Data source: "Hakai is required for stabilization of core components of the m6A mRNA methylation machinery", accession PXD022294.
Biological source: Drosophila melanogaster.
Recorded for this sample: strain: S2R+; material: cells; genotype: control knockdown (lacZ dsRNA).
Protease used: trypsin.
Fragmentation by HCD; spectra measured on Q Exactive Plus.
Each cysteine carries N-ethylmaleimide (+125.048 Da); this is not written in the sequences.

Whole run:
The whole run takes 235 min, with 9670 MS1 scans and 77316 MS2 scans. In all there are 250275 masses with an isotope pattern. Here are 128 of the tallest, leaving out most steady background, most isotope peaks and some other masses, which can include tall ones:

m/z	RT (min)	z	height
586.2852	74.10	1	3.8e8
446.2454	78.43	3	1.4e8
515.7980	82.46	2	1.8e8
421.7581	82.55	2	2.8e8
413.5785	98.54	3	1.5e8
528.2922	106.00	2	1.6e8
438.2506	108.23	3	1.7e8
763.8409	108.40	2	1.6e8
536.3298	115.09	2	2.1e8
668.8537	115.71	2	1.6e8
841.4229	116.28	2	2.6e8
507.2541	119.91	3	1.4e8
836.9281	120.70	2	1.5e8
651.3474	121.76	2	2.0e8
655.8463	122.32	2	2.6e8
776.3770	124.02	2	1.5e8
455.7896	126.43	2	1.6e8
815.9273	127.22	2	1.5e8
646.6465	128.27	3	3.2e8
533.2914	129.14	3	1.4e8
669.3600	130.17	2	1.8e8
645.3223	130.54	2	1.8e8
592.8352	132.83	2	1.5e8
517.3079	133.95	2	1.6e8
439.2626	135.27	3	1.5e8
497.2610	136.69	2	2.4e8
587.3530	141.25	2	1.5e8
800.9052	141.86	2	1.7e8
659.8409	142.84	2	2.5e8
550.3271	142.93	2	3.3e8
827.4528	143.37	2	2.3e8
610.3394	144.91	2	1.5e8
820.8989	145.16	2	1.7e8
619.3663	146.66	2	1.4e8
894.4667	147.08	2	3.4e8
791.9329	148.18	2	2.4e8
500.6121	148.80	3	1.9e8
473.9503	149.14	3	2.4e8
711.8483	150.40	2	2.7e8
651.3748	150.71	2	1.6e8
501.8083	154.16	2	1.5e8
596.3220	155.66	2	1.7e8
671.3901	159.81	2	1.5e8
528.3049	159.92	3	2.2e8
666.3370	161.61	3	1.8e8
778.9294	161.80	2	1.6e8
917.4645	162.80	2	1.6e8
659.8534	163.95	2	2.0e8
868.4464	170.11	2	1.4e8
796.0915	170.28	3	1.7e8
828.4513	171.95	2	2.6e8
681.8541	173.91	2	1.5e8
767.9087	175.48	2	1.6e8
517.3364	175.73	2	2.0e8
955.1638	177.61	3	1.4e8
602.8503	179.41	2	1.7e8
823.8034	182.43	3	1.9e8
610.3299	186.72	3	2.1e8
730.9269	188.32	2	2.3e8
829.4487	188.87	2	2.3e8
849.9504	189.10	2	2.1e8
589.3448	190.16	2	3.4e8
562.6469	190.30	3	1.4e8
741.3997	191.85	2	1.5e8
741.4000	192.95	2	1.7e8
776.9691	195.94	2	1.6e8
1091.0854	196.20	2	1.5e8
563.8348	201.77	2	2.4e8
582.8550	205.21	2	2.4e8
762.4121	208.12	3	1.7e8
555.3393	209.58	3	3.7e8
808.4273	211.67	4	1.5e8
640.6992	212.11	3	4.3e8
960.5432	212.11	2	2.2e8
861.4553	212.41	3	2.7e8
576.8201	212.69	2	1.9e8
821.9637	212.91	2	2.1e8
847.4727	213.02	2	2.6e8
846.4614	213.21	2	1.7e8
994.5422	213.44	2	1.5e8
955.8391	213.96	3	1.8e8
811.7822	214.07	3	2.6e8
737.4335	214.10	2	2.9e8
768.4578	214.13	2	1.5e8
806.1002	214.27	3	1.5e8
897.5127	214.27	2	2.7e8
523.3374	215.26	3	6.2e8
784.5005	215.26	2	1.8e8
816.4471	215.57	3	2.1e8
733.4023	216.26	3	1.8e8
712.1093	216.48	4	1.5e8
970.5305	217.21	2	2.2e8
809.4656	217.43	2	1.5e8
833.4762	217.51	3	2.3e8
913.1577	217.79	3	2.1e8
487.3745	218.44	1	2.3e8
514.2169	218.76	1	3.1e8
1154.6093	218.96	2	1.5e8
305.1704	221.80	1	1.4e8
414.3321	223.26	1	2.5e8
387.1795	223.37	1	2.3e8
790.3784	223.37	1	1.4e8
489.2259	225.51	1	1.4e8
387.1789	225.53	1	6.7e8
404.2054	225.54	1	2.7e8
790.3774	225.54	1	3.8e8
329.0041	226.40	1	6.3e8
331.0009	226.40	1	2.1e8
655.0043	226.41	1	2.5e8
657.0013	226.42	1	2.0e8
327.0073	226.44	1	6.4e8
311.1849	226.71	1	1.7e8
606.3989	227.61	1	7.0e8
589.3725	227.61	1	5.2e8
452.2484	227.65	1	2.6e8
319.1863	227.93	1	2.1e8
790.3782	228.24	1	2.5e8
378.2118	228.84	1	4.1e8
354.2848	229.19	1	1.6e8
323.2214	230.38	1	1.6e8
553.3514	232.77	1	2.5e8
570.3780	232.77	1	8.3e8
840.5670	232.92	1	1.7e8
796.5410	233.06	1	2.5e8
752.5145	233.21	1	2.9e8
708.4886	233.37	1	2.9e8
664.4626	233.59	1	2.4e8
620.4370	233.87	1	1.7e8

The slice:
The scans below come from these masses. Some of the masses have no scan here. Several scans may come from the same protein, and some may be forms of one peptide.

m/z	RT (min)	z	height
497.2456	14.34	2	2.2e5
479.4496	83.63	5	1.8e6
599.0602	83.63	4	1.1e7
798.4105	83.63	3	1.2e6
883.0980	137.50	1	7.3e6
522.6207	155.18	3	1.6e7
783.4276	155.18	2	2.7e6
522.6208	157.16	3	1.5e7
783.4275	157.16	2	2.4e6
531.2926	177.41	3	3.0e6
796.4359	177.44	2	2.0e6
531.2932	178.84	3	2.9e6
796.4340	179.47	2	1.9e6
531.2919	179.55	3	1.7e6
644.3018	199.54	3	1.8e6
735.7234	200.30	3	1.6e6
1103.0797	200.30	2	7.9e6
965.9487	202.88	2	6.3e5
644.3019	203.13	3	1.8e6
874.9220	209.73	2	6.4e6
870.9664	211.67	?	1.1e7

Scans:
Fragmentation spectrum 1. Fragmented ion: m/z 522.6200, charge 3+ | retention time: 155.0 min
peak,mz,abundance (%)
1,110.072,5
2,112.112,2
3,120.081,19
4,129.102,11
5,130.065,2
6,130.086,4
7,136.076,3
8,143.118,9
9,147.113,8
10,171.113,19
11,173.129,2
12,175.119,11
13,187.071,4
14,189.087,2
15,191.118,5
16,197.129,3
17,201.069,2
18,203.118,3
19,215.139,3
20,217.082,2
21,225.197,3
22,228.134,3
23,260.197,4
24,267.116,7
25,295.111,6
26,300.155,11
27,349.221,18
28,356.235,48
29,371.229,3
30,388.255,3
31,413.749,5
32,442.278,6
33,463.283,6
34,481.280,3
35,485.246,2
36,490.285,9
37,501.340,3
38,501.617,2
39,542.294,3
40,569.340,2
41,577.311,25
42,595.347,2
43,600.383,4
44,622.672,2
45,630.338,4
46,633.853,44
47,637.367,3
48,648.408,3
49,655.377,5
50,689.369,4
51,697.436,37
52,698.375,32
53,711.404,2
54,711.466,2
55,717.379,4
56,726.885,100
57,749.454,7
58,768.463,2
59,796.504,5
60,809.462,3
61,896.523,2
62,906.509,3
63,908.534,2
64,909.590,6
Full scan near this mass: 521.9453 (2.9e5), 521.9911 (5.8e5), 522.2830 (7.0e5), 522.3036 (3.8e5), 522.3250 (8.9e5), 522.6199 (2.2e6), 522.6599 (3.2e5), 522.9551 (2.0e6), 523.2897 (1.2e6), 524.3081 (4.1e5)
What it could be:
1. LGELCVDLRPAVR - 99%
Assignments: 726.885: y12^2, 356.235: y6^2, 633.853: y10^2, 698.375: y11^2, 577.311: y9^2, 171.113: b2, 175.119: y1, 300.155: b3, 143.118: a2, 463.283: y8^2, 442.278: y4, 413.749: y7^2, 187.071: internal-GE, 689.369: y11-18^2, 809.462: y7-17, 908.534: y8-17, 711.466: y6
Likely co-fragmented peptide: LGGINSILVPSIRPK, 3+, precursor 521.99. Ions: 147.113: y1, 228.134: b3, 542.294: b6, 600.383: y5, 655.377: b7, 697.436: y6, 768.463: b8, 796.504: y7, 909.590: y8

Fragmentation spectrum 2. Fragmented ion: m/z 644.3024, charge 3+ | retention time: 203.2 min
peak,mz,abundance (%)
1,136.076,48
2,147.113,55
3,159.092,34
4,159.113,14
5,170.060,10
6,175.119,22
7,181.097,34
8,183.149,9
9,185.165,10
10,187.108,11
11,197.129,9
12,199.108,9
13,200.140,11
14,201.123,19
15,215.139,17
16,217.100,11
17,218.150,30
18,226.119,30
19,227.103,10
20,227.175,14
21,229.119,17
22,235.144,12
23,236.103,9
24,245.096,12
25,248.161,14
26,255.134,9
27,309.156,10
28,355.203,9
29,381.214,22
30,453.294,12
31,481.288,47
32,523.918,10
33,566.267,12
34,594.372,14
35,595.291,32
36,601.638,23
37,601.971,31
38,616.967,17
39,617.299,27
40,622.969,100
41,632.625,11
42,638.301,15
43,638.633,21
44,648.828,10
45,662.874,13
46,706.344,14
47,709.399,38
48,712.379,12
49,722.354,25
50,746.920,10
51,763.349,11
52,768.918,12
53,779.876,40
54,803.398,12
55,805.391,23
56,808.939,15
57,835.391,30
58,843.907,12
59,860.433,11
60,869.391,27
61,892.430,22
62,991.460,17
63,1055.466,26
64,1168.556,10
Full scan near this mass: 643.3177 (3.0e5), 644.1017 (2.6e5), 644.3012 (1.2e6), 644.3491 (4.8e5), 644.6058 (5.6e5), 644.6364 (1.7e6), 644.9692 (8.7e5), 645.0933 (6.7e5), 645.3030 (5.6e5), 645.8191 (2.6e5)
What it could be:
1. M(ox)PQFDKLWM(ox)CLYAK - 99%
Assignments: 622.969: precursor-64^3, 147.113: y1, 136.076: imm. Y, 779.876: y11^2, 159.092: imm. W, 181.097: b2-64, 595.291: y13^3, 835.391: y12-17^2, 218.150: y2, 869.391: y6, 1055.466: y7, 722.354: y5, 805.391: y6-64, 892.430: y13^2, 381.214: y3, 638.633: precursor-17^3, 201.123: y2-17, 638.301: precursor-18^3, 706.344: y10^2, 245.096: b2, 843.907: y12^2, 860.433: y13-64^2, 200.140: y2-18, 217.100: a2, 763.349: b6, 1168.556: y8, 648.828: y9^2, 309.156: b3-64

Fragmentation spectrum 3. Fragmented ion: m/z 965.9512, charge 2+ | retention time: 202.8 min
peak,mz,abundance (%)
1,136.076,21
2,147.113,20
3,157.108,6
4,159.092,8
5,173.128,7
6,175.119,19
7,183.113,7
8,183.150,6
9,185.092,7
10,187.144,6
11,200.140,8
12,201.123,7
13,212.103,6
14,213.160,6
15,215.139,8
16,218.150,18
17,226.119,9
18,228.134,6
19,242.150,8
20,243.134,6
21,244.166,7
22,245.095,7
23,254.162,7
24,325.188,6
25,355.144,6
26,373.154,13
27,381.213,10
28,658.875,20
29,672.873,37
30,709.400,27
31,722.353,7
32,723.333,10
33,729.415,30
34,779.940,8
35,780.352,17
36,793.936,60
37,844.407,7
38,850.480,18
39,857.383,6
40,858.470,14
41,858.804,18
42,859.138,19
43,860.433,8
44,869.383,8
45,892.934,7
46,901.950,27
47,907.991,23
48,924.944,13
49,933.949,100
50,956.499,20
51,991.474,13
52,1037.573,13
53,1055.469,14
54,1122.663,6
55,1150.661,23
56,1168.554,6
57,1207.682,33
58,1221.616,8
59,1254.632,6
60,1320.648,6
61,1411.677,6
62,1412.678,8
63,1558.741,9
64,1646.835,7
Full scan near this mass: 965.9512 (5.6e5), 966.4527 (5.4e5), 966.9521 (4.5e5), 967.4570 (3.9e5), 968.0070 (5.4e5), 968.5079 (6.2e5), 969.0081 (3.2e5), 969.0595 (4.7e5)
The same neutral mass as scan 2, at another charge and at about the same time. Shared peaks include that scan's b2, y1, y2, y3, y5, y6, y7 and y8.
What it could be:
1. M(ox)PQFDKLWM(ox)CLYAK - 99%
Assignments: 933.949: precursor-64^2, 136.076: imm. Y, 147.113: y1, 218.150: y2, 1055.469: y7, 991.474: y7-64, 373.154: b3, 381.213: y3, 1558.741: y11, 869.383: y6, 159.092: imm. W, 1412.678: y10 isotope, 200.140: y2-18, 722.353: y5, 201.123: y2-17, 245.095: b2, 857.383: b12^2, 1168.554: y8, 1411.677: y10, 355.144: b3-18

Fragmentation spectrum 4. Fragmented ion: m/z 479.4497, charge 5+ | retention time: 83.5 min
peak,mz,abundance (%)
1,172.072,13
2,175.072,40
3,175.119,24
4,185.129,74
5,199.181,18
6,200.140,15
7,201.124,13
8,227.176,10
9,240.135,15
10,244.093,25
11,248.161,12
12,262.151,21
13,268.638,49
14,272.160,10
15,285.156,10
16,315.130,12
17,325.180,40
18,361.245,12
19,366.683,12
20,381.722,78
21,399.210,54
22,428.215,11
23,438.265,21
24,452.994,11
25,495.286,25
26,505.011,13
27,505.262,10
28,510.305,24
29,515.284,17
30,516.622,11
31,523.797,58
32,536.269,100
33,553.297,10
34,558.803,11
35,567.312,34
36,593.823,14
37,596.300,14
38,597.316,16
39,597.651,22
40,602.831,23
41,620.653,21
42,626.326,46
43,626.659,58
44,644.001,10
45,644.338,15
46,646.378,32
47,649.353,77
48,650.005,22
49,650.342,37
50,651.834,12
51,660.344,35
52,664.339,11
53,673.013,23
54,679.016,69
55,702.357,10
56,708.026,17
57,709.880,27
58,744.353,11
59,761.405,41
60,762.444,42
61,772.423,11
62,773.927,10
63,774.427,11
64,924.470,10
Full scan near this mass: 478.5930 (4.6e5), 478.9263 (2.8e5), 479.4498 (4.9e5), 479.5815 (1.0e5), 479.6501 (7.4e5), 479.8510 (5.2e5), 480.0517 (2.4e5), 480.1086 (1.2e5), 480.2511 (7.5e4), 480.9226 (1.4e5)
What it could be:
1. ALSSSASNEKVDASGNILIHHSR - 99%
Assignments: 536.269: y4, 381.722: y6^2, 649.353: y5, 185.129: b2, 679.016: y19^3, 626.659: y17^3 isotope, 523.797: y9^2, 399.210: y3, 268.638: y4^2, 626.326: y17^3, 762.444: y6, 325.180: y5^2, 175.072: internal-SS, 650.342: y18^3 isotope, 660.344: y12^2, 567.312: y10^2, 709.880: y13^2, 244.093: internal-NE, 495.286: y8^2, 175.119: y1, 602.831: y11^2, 597.651: y16^3 isotope, 650.005: y18^3, 438.265: y7^2, 262.151: y2, 199.181: internal-IL-28, 708.026: y20^3, 515.284: y9-17^2, 597.316: y16^3, 593.823: y11-18^2, 201.124: internal-LS, 172.072: internal-GN, 651.834: y12-17^2, 558.803: y10-17^2, 428.215: b5-18, 774.427: y14^2 isotope, 272.160: b3, 285.156: internal-GNI, 227.176: internal-IL, 773.927: y14^2

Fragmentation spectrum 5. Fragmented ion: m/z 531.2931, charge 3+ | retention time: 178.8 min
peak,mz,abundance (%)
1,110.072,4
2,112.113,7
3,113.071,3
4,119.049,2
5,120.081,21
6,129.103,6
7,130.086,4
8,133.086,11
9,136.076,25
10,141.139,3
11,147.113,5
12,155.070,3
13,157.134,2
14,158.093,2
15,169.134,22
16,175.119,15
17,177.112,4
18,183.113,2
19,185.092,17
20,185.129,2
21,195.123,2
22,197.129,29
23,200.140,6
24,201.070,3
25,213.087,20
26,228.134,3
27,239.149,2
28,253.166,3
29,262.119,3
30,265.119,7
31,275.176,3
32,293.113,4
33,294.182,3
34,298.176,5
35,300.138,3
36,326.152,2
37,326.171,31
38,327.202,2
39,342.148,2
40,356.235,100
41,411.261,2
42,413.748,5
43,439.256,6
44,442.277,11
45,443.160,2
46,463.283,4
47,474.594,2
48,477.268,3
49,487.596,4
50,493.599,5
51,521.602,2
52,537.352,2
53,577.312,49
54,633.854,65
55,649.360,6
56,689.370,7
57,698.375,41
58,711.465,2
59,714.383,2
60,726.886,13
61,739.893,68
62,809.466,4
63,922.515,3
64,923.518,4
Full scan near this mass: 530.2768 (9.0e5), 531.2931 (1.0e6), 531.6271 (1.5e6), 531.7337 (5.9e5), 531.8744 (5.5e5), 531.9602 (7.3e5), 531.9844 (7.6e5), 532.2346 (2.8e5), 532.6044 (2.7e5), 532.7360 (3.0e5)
Relative to scan 1, this peptide measures about 26.02 Da heavier. The peaks in common include that scan's y6, y6^2, y7^2, y8^2, y9^2, y10^2, y11^2 and y12^2. Moved by the same mass: scan 1's b2 to 197.129, b3 to 326.171.
What it could be:
1. (+26)-LGELCVDLRPAVR - 75%
Assignments: 356.235: y6^2, 633.854: y10^2, 577.312: y9^2, 698.375: y11^2, 326.171: b3, 197.129: b2, 169.134: a2, 175.119: y1, 726.886: y12^2, 442.277: y4, 689.370: y11-18^2, 112.113: a1, 439.256: b4, 413.748: y7^2, 298.176: a3, 463.283: y8^2, 809.466: y7-17, 711.465: y6, 411.261: a4, 443.160: internal-CVD, 342.148: internal-LC, 158.093: y1-17

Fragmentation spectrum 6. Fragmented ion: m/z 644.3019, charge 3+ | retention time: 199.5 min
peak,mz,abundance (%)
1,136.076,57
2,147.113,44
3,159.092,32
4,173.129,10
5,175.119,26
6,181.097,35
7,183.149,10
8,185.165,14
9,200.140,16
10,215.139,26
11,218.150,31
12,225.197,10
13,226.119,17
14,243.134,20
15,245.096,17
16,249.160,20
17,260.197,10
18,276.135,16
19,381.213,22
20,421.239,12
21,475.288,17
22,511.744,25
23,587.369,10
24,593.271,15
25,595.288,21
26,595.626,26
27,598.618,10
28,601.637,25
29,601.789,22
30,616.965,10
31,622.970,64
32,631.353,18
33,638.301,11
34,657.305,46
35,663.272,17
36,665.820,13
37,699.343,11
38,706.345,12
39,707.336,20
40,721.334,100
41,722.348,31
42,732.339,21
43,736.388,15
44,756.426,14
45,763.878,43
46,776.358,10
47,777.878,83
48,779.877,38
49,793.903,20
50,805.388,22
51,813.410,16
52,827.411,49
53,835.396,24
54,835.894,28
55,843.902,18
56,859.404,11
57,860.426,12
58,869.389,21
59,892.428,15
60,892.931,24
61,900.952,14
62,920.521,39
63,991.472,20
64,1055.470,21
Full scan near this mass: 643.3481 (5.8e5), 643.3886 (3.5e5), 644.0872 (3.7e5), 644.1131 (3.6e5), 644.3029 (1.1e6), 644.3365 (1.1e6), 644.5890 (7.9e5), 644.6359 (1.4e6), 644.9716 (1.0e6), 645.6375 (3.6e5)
Same precursor as scan 2, but 4 min earlier. Recurring here: that scan's y5, y6, y7, y10^2, y11^2, y12^2, y13^2 and y13^3.
What it could be:
1. M(ox)PQFDKLWM(ox)CLYAK - 99%
Assignments: 622.970: precursor-64^3, 136.076: imm. Y, 147.113: y1, 779.877: y11^2, 181.097: b2-64, 159.092: imm. W, 722.348: y5, 218.150: y2, 835.894: y12-17^2 isotope, 595.626: y13^3 isotope, 892.931: y13^2 isotope, 835.396: y12-17^2, 381.213: y3, 805.388: y6-64, 595.288: y13^3, 1055.470: y7, 869.389: y6, 991.472: y7-64, 843.902: y12^2, 245.096: b2, 200.140: y2-18, 892.428: y13^2, 860.426: y13-64^2, 706.345: y10^2, 699.343: b6-64, 859.404: b7-17, 638.301: precursor-18^3

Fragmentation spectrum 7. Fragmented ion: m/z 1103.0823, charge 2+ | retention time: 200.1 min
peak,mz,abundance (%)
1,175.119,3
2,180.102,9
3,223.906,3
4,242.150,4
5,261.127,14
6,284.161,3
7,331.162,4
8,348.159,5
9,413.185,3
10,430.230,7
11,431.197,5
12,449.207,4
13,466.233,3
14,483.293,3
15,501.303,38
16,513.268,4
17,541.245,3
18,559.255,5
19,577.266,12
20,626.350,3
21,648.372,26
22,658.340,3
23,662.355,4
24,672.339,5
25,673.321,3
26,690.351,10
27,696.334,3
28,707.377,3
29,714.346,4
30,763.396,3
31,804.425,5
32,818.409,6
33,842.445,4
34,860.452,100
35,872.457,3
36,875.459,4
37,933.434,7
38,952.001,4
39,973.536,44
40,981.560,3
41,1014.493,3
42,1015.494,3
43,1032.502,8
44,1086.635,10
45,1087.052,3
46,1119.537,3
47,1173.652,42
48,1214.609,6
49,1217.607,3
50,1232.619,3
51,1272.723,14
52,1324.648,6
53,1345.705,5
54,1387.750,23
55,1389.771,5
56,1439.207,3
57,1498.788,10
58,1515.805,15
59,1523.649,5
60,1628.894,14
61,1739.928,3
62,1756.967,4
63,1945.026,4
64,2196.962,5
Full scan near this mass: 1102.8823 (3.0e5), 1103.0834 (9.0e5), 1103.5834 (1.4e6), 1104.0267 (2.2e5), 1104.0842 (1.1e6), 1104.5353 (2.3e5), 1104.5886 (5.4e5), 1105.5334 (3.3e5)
What it could be:
1. LM(ox)STQLQDVSILPDFPGTVK - 99%
Assignments: 860.452: y8, 973.536: y9, 1173.652: y11, 501.303: y5, 648.372: y6, 1387.750: y13, 1515.805: y14, 1628.894: y15, 1272.723: y12, 261.127: b2, 577.266: b5, 1498.788: y14-17, 690.351: b6, 1032.502: b9, 430.230: internal-STQL, 933.434: b8, 818.409: b7, 1214.609: b11-18, 672.339: b6-18, 559.255: b5-18, 431.197: b4-18, 348.159: b3, 1345.705: b12, 1945.026: y18, 662.355: a6, 842.445: y8-18, 513.268: b5-64, 449.207: b4, 242.150: internal-QL, 1232.619: b11, 1015.494: b9-18 isotope, 1014.493: b9-18, 1739.928: y16-17, 763.396: y7, 483.293: y5-18, 673.321: b6-17, 626.350: b6-64, 1119.537: b10, 284.161: b3-64

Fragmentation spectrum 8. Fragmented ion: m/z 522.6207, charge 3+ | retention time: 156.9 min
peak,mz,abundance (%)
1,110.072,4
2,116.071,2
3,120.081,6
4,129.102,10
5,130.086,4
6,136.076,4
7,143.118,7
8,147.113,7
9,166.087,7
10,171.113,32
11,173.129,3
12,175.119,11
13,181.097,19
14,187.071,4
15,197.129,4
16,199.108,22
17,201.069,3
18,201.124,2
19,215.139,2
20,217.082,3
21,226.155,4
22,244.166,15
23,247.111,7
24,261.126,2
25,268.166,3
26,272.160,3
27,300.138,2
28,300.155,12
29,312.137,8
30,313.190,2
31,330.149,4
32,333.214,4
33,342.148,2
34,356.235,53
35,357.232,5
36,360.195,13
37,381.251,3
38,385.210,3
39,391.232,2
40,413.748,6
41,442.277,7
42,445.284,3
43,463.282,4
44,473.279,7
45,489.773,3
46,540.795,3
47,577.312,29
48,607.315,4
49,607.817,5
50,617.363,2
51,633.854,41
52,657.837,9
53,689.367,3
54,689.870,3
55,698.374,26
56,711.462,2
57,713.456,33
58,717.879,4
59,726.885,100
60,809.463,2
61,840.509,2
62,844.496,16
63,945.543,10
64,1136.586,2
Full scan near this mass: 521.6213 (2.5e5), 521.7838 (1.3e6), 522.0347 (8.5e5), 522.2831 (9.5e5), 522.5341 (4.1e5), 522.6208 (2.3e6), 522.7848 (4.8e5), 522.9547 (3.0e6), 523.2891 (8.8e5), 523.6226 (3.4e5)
The same precursor as scan 1, but 2 min later. Recurring here: scan 1's y6, y6^2, y7^2, y8^2, y9^2, y10^2, y11^2 and y12^2.
What it could be:
1. LGELCVDLRPAVR - 99%
Assignments: 726.885: y12^2, 356.235: y6^2, 633.854: y10^2, 171.113: b2, 577.312: y9^2, 698.374: y11^2, 300.155: b3, 175.119: y1, 442.277: y4, 143.118: a2, 413.748: y7^2, 463.282: y8^2, 187.071: internal-GE, 717.879: y12-18^2, 689.870: y11-18^2 isotope, 268.166: internal-PAV, 689.367: y11-18^2, 272.160: a3, 342.148: internal-LC, 809.463: y7-17, 711.462: y6, 1136.586: y9-17
Likely co-fragmented peptide: VM(ox)ILPTVTDEEAHKLFPK, 4+, precursor 521.78. Ions: 147.113: y1, 244.166: y2, 247.111: b2, 360.195: b3, 391.232: y3, 473.279: b4, 840.509: y7

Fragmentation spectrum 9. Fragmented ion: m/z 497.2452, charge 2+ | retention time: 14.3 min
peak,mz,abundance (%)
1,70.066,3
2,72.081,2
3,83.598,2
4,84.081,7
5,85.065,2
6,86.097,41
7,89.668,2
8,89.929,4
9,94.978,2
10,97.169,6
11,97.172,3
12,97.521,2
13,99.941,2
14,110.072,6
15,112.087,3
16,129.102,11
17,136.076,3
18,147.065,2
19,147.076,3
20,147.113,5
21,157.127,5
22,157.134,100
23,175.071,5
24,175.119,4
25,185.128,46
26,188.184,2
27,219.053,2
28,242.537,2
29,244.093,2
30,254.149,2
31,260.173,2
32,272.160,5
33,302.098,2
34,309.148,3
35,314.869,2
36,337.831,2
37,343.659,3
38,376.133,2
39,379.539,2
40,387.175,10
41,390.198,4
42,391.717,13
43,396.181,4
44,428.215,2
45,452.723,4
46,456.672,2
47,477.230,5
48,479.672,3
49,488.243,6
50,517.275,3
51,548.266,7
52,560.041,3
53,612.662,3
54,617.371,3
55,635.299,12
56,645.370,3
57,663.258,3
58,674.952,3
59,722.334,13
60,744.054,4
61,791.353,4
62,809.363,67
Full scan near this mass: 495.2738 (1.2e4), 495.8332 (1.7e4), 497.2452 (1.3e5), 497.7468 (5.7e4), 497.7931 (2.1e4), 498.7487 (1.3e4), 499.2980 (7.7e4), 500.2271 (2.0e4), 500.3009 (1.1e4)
What it could be:
1. ALSSSASNEK - 99%
Assignments: 157.134: a2, 809.363: y8, 185.128: b2, 86.097: imm. L/I, 722.334: y7, 635.299: y6, 129.102: y1-18, 548.266: y5, 84.081: imm. K-17, 488.243: precursor-18^2, 147.113: y1, 272.160: b3, 175.071: internal-SS, 477.230: y4, 396.181: y8-18^2, 390.198: y3, 452.723: y9-18^2, 791.353: y8-18, 309.148: y6-18^2, 147.076: internal-SS-28, 254.149: b3-18, 244.093: internal-NE, 428.215: b5-18

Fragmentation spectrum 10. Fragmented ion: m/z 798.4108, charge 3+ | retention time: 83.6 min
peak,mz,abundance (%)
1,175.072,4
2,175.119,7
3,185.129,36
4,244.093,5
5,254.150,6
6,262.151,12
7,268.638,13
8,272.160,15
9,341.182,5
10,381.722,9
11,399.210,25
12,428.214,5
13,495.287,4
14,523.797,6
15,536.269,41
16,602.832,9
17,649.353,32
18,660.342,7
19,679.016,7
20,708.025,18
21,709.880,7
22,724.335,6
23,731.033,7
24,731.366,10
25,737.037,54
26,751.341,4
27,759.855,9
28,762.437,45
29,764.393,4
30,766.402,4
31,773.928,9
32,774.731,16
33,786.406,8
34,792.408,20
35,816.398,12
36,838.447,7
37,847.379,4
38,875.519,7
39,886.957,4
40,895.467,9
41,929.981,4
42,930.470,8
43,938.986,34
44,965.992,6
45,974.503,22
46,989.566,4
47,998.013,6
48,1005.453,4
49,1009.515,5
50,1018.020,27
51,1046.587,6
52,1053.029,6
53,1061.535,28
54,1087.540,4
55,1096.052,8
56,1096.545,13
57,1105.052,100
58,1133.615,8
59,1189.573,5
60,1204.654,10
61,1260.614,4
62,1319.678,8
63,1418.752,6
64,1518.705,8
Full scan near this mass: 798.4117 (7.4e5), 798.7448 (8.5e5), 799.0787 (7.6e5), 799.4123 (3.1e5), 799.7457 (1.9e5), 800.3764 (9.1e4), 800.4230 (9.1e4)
The same neutral mass as scan 4, at another charge and at about the same time. Recurring here: scan 4's y6^2, y8^2, y9^2, y11^2, y12^2, y13^2, y14^2 and y20^3.
What it could be:
1. ALSSSASNEKVDASGNILIHHSR - 99%
Assignments: 1105.052: y21^2, 737.037: y21^3, 762.437: y6, 536.269: y4, 185.129: b2, 938.986: y17^2, 649.353: y5, 1061.535: y20^2, 1018.020: y19^2, 399.210: y3, 974.503: y18^2, 792.408: precursor-18^3, 708.025: y20^3, 774.731: y22^3, 272.160: b3, 268.638: y4^2, 1096.545: y21-17^2, 262.151: y2, 816.398: b17^2, 1204.654: y11, 602.832: y11^2, 759.855: b16^2, 895.467: y16^2, 381.722: y6^2, 773.928: y14^2, 1319.678: y12, 1133.615: y10, 930.470: y17-17^2, 1518.705: b16, 1096.052: y21-18^2, 175.119: y1, 660.342: y12^2, 875.519: y7, 838.447: y15^2, 709.880: y13^2, 965.992: y18-17^2, 1418.752: y13, 1053.029: y20-17^2, 523.797: y9^2, 998.013: b20^2, 1046.587: y9, 254.150: b3-18, 341.182: b4-18, 1009.515: y19-17^2, 428.214: b5-18, 1189.573: b12, 244.093: internal-NE, 989.566: y8, 1260.614: b13, 495.287: y8^2, 929.981: y17-18^2, 175.072: internal-SS, 751.341: b16-17^2, 886.957: y16-17^2, 847.379: b9

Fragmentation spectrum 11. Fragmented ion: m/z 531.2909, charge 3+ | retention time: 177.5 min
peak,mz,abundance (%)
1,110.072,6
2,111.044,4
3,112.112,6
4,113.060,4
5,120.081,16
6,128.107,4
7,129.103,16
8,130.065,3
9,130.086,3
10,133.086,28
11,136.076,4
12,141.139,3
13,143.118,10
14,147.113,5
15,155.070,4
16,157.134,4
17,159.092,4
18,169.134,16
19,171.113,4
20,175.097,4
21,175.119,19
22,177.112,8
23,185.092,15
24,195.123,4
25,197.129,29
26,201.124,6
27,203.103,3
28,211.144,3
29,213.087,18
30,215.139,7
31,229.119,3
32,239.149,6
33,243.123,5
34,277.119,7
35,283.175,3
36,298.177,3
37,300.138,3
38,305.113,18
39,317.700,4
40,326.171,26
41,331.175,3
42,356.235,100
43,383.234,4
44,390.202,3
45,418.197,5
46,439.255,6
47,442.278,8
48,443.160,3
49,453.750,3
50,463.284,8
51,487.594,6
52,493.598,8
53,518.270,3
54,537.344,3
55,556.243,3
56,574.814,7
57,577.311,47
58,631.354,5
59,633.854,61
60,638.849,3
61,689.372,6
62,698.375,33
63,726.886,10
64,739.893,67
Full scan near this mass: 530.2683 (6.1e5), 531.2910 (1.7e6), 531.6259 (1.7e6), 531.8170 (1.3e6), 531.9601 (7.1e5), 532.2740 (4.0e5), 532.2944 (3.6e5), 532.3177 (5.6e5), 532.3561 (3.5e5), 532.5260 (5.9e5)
Against scan 8, this peptide measures about 26.01 Da heavier. Recurring here: that scan's y1, y4, y6^2, y8^2, y9^2, y10^2, y11^2 and y12^2. Shifted by that mass: scan 8's b2 to 197.129, b3 to 326.171.
What it could be:
1. (+26)-LGELCVDLRPAVR - 65%
Assignments: 356.235: y6^2, 633.854: y10^2, 577.311: y9^2, 698.375: y11^2, 197.129: b2, 326.171: b3, 175.119: y1, 169.134: a2, 143.118: internal-AV-28, 726.886: y12^2, 442.278: y4, 463.284: y8^2, 439.255: b4, 689.372: y11-18^2, 201.124: internal-DL-28, 112.112: a1, 171.113: internal-AV, 229.119: internal-DL, 298.177: a3, 556.243: internal-LCVD, 443.160: internal-CVD

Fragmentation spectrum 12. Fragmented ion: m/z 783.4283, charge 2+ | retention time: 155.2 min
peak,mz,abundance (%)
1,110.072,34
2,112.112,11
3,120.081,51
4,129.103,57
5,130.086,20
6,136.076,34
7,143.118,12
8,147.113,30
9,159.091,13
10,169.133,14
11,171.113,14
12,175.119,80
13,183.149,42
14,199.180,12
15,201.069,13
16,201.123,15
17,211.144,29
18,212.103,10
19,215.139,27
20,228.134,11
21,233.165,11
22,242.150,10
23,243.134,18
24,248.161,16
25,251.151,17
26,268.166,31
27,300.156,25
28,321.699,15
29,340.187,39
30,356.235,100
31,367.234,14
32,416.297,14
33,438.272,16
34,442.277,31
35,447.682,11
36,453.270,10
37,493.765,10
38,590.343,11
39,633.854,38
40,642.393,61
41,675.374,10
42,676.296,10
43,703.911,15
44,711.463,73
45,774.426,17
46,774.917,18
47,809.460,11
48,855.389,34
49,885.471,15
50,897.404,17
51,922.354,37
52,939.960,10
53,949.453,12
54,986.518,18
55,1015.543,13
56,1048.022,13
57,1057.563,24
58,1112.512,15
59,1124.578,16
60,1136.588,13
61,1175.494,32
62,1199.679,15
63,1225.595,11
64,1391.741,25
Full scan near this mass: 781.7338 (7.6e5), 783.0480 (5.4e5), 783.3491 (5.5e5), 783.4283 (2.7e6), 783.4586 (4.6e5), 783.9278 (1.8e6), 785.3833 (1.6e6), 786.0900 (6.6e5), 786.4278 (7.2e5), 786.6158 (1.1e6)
The same neutral mass as scan 8, at another charge, but 2 min earlier. Shared peaks include that scan's b2, b3, y1, y4, y6, y6^2 and y10^2.
What it could be:
1. LGELCVDLRPAVR - 90%
Assignments: 356.235: y6^2, 175.119: y1, 711.463: y6, 633.854: y10^2, 855.389: b7, 442.277: y4, 268.166: internal-PAV, 1391.741: b12, 300.156: b3, 774.917: precursor-17^2, 774.426: precursor-18^2, 1124.578: b9, 171.113: b2, 1136.588: y9-17, 143.118: a2, 809.460: y7-17

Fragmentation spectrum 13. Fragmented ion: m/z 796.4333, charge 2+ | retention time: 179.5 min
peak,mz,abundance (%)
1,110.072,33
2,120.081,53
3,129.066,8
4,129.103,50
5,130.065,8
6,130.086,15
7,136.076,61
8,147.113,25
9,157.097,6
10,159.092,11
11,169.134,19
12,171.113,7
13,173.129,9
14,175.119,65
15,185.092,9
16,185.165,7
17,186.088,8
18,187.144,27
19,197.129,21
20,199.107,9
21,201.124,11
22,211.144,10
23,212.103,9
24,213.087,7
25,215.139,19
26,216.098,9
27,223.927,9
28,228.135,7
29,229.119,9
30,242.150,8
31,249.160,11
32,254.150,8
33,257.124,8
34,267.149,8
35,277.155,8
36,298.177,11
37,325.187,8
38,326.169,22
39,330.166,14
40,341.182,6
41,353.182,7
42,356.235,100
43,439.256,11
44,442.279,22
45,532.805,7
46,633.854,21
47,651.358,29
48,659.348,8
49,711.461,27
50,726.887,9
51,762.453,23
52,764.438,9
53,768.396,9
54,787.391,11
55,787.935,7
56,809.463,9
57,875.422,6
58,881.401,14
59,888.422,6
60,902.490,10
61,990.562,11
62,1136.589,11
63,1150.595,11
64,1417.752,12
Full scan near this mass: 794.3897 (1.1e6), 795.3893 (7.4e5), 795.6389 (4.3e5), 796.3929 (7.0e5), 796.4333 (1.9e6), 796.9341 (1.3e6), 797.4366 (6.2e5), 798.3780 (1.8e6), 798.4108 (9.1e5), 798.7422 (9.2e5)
Relative to scan 12, this peptide measures about 26.01 Da heavier. The peaks in common include scan 12's y1, y4, y6, y6^2 and y10^2. Shifted by that mass: scan 12's b2 to 197.129, b3 to 326.169, b7 to 881.401, b9 to 1150.595, b12 to 1417.752.
What it could be:
1. (+26)-LGELCVDLRPAVR - 85%
Assignments: 356.235: y6^2, 175.119: y1, 711.461: y6, 442.279: y4, 326.169: b3, 197.129: b2, 633.854: y10^2, 169.134: a2, 881.401: b7, 1417.752: b12, 1136.589: y9-17, 298.177: a3, 1150.595: b9, 439.256: b4, 809.463: y7-17, 726.887: y12^2

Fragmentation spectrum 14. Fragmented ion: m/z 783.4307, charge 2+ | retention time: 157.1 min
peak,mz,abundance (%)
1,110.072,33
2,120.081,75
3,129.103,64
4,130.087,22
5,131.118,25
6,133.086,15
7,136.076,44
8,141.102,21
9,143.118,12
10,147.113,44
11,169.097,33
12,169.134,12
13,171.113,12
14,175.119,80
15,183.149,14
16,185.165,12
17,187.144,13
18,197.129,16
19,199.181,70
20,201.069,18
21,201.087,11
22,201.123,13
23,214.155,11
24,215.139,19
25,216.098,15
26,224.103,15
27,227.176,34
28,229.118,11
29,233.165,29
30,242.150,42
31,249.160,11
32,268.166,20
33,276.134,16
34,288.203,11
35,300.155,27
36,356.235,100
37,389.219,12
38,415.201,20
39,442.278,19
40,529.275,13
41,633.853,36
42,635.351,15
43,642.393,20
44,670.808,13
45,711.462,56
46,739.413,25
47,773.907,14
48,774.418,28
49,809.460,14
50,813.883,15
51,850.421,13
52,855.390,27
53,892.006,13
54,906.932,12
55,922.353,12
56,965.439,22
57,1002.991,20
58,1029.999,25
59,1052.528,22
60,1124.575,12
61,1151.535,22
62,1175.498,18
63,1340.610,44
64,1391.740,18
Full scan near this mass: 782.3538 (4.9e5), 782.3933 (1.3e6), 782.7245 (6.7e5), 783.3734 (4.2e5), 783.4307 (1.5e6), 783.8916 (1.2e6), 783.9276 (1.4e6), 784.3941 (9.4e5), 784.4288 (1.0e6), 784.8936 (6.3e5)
Same precursor as scan 12, but 2 min later. Shared peaks include scan 12's b7, b9, b12, y1, y4, y6, y6^2 and y10^2.
What it could be:
1. LGELCVDLRPAVR - 90%
Assignments: 356.235: y6^2, 175.119: y1, 711.462: y6, 633.853: y10^2, 774.418: precursor-18^2, 300.155: b3, 855.390: b7, 268.166: internal-PAV, 442.278: y4, 1391.740: b12, 809.460: y7-17, 143.118: a2, 1124.575: b9, 171.113: b2

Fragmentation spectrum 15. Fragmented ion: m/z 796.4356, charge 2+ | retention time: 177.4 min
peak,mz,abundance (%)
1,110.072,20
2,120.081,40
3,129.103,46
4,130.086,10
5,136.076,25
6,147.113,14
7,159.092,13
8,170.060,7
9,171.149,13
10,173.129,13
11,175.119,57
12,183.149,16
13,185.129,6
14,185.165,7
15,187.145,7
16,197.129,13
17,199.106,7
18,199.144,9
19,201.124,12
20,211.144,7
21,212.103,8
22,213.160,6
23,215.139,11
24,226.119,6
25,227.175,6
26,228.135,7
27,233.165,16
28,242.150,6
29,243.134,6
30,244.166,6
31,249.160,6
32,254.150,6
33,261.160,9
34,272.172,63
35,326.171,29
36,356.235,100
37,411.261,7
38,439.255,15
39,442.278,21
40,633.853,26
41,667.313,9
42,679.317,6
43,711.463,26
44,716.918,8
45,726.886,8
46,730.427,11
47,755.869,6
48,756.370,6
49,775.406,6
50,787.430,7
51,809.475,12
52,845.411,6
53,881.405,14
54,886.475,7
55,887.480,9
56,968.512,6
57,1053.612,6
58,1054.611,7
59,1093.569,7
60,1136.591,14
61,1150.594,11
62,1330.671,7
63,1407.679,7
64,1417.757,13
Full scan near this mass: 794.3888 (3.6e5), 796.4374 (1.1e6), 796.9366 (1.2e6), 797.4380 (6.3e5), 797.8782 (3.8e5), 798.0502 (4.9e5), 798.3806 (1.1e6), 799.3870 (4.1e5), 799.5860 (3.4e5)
Same precursor as scan 13, but 2 min earlier. Recurring here: that scan's b9, b12, y1, y4, y6, y6^2, y10^2 and y12^2.
What it could be:
1. (+26)-LGELCVDLRPAVR - 85%
Assignments: 356.235: y6^2, 175.119: y1, 326.171: b3, 633.853: y10^2, 711.463: y6, 442.278: y4, 439.255: b4, 1136.591: y9-17, 881.405: b7, 1417.757: b12, 197.129: b2, 1150.594: b9, 215.139: internal-EL-28, 667.313: b5, 726.886: y12^2, 411.261: a4, 787.430: precursor-18^2, 243.134: internal-EL

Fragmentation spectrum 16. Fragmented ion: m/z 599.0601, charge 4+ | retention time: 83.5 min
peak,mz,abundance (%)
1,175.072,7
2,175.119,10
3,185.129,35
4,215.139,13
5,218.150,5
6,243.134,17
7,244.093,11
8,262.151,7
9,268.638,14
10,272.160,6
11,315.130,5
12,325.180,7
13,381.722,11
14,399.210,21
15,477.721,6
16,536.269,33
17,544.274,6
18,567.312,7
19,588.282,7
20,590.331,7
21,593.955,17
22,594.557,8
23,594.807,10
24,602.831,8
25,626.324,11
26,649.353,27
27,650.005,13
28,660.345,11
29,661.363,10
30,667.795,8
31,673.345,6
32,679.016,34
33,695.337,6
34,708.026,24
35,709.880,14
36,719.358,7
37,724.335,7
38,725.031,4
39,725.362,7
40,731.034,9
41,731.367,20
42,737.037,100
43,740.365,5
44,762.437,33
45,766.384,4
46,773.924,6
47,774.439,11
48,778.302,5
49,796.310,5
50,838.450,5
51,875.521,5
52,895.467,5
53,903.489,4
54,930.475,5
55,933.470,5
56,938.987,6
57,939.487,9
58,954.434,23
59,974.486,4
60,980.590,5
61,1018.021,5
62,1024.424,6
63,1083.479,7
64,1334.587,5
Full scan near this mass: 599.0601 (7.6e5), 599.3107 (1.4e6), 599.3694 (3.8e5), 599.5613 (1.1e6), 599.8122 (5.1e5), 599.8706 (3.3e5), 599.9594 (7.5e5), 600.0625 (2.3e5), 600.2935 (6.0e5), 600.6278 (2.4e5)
Same neutral mass as scan 10, at another charge and at about the same time. Shared peaks include that scan's y13^2, y14^2, y15^2, y16^2, y17^2, y19^2, y20^3 and y21^3.
What it could be:
1. ALSSSASNEKVDASGNILIHHSR - 99%
Assignments: 737.037: y21^3, 185.129: b2, 679.016: y19^3, 762.437: y6, 536.269: y4, 649.353: y5, 708.026: y20^3, 399.210: y3, 268.638: y4^2, 709.880: y13^2, 650.005: y18^3, 626.324: y17^3, 660.345: y12^2, 381.722: y6^2, 244.093: internal-NE, 594.807: precursor-17^4, 175.119: y1, 939.487: y17^2 isotope, 594.557: precursor-18^4, 602.831: y11^2, 567.312: y10^2, 262.151: y2, 325.180: y5^2, 175.072: internal-SS, 272.160: b3, 938.987: y17^2, 773.924: y14^2, 1018.021: y19^2, 930.475: y17-17^2, 875.521: y7, 838.450: y15^2, 895.467: y16^2
Likely co-fragmented peptide: EHGDEVEVELAETGKR, 3+, precursor 599.96. Ions: 661.363: y6, 796.310: b7, 903.489: y8, 1024.424: b9

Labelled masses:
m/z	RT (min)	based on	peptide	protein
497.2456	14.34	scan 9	ALSSSASNEK	mon2
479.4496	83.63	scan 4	ALSSSASNEKVDASGNILIHHSR	mon2
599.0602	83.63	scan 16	ALSSSASNEKVDASGNILIHHSR	mon2
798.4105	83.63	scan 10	ALSSSASNEKVDASGNILIHHSR	mon2
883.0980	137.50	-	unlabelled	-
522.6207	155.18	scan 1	LGELCVDLRPAVR	mon2
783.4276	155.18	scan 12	LGELCVDLRPAVR	mon2
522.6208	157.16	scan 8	LGELCVDLRPAVR	mon2
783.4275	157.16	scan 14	LGELCVDLRPAVR	mon2
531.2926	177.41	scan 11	(+26)-LGELCVDLRPAVR (uncertain)	mon2, if the peptide is right
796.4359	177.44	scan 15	(+26)-LGELCVDLRPAVR	mon2
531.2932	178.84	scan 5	(+26)-LGELCVDLRPAVR (uncertain)	mon2, if the peptide is right
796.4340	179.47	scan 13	(+26)-LGELCVDLRPAVR	mon2
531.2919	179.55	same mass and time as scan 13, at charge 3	(+26)-LGELCVDLRPAVR	mon2
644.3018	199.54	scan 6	M(ox)PQFDKLWM(ox)CLYAK	mon2
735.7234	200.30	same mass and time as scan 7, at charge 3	LM(ox)STQLQDVSILPDFPGTVK	mon2
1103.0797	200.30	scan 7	LM(ox)STQLQDVSILPDFPGTVK	mon2
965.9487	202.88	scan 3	M(ox)PQFDKLWM(ox)CLYAK	mon2
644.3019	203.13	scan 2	M(ox)PQFDKLWM(ox)CLYAK	mon2
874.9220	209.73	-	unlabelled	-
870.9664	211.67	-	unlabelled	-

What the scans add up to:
- Scans 1, 2, 3, 4, 6, 7, 8, 9, 10, 12, 13, 14, 15 and 16: 5 peptides of Protein MON2 homolog (mon2, Q9VLT1). These scans cover residues 964-1010 and 1050-1072 of its 1684 residues. Scans 5 and 11 may belong here too.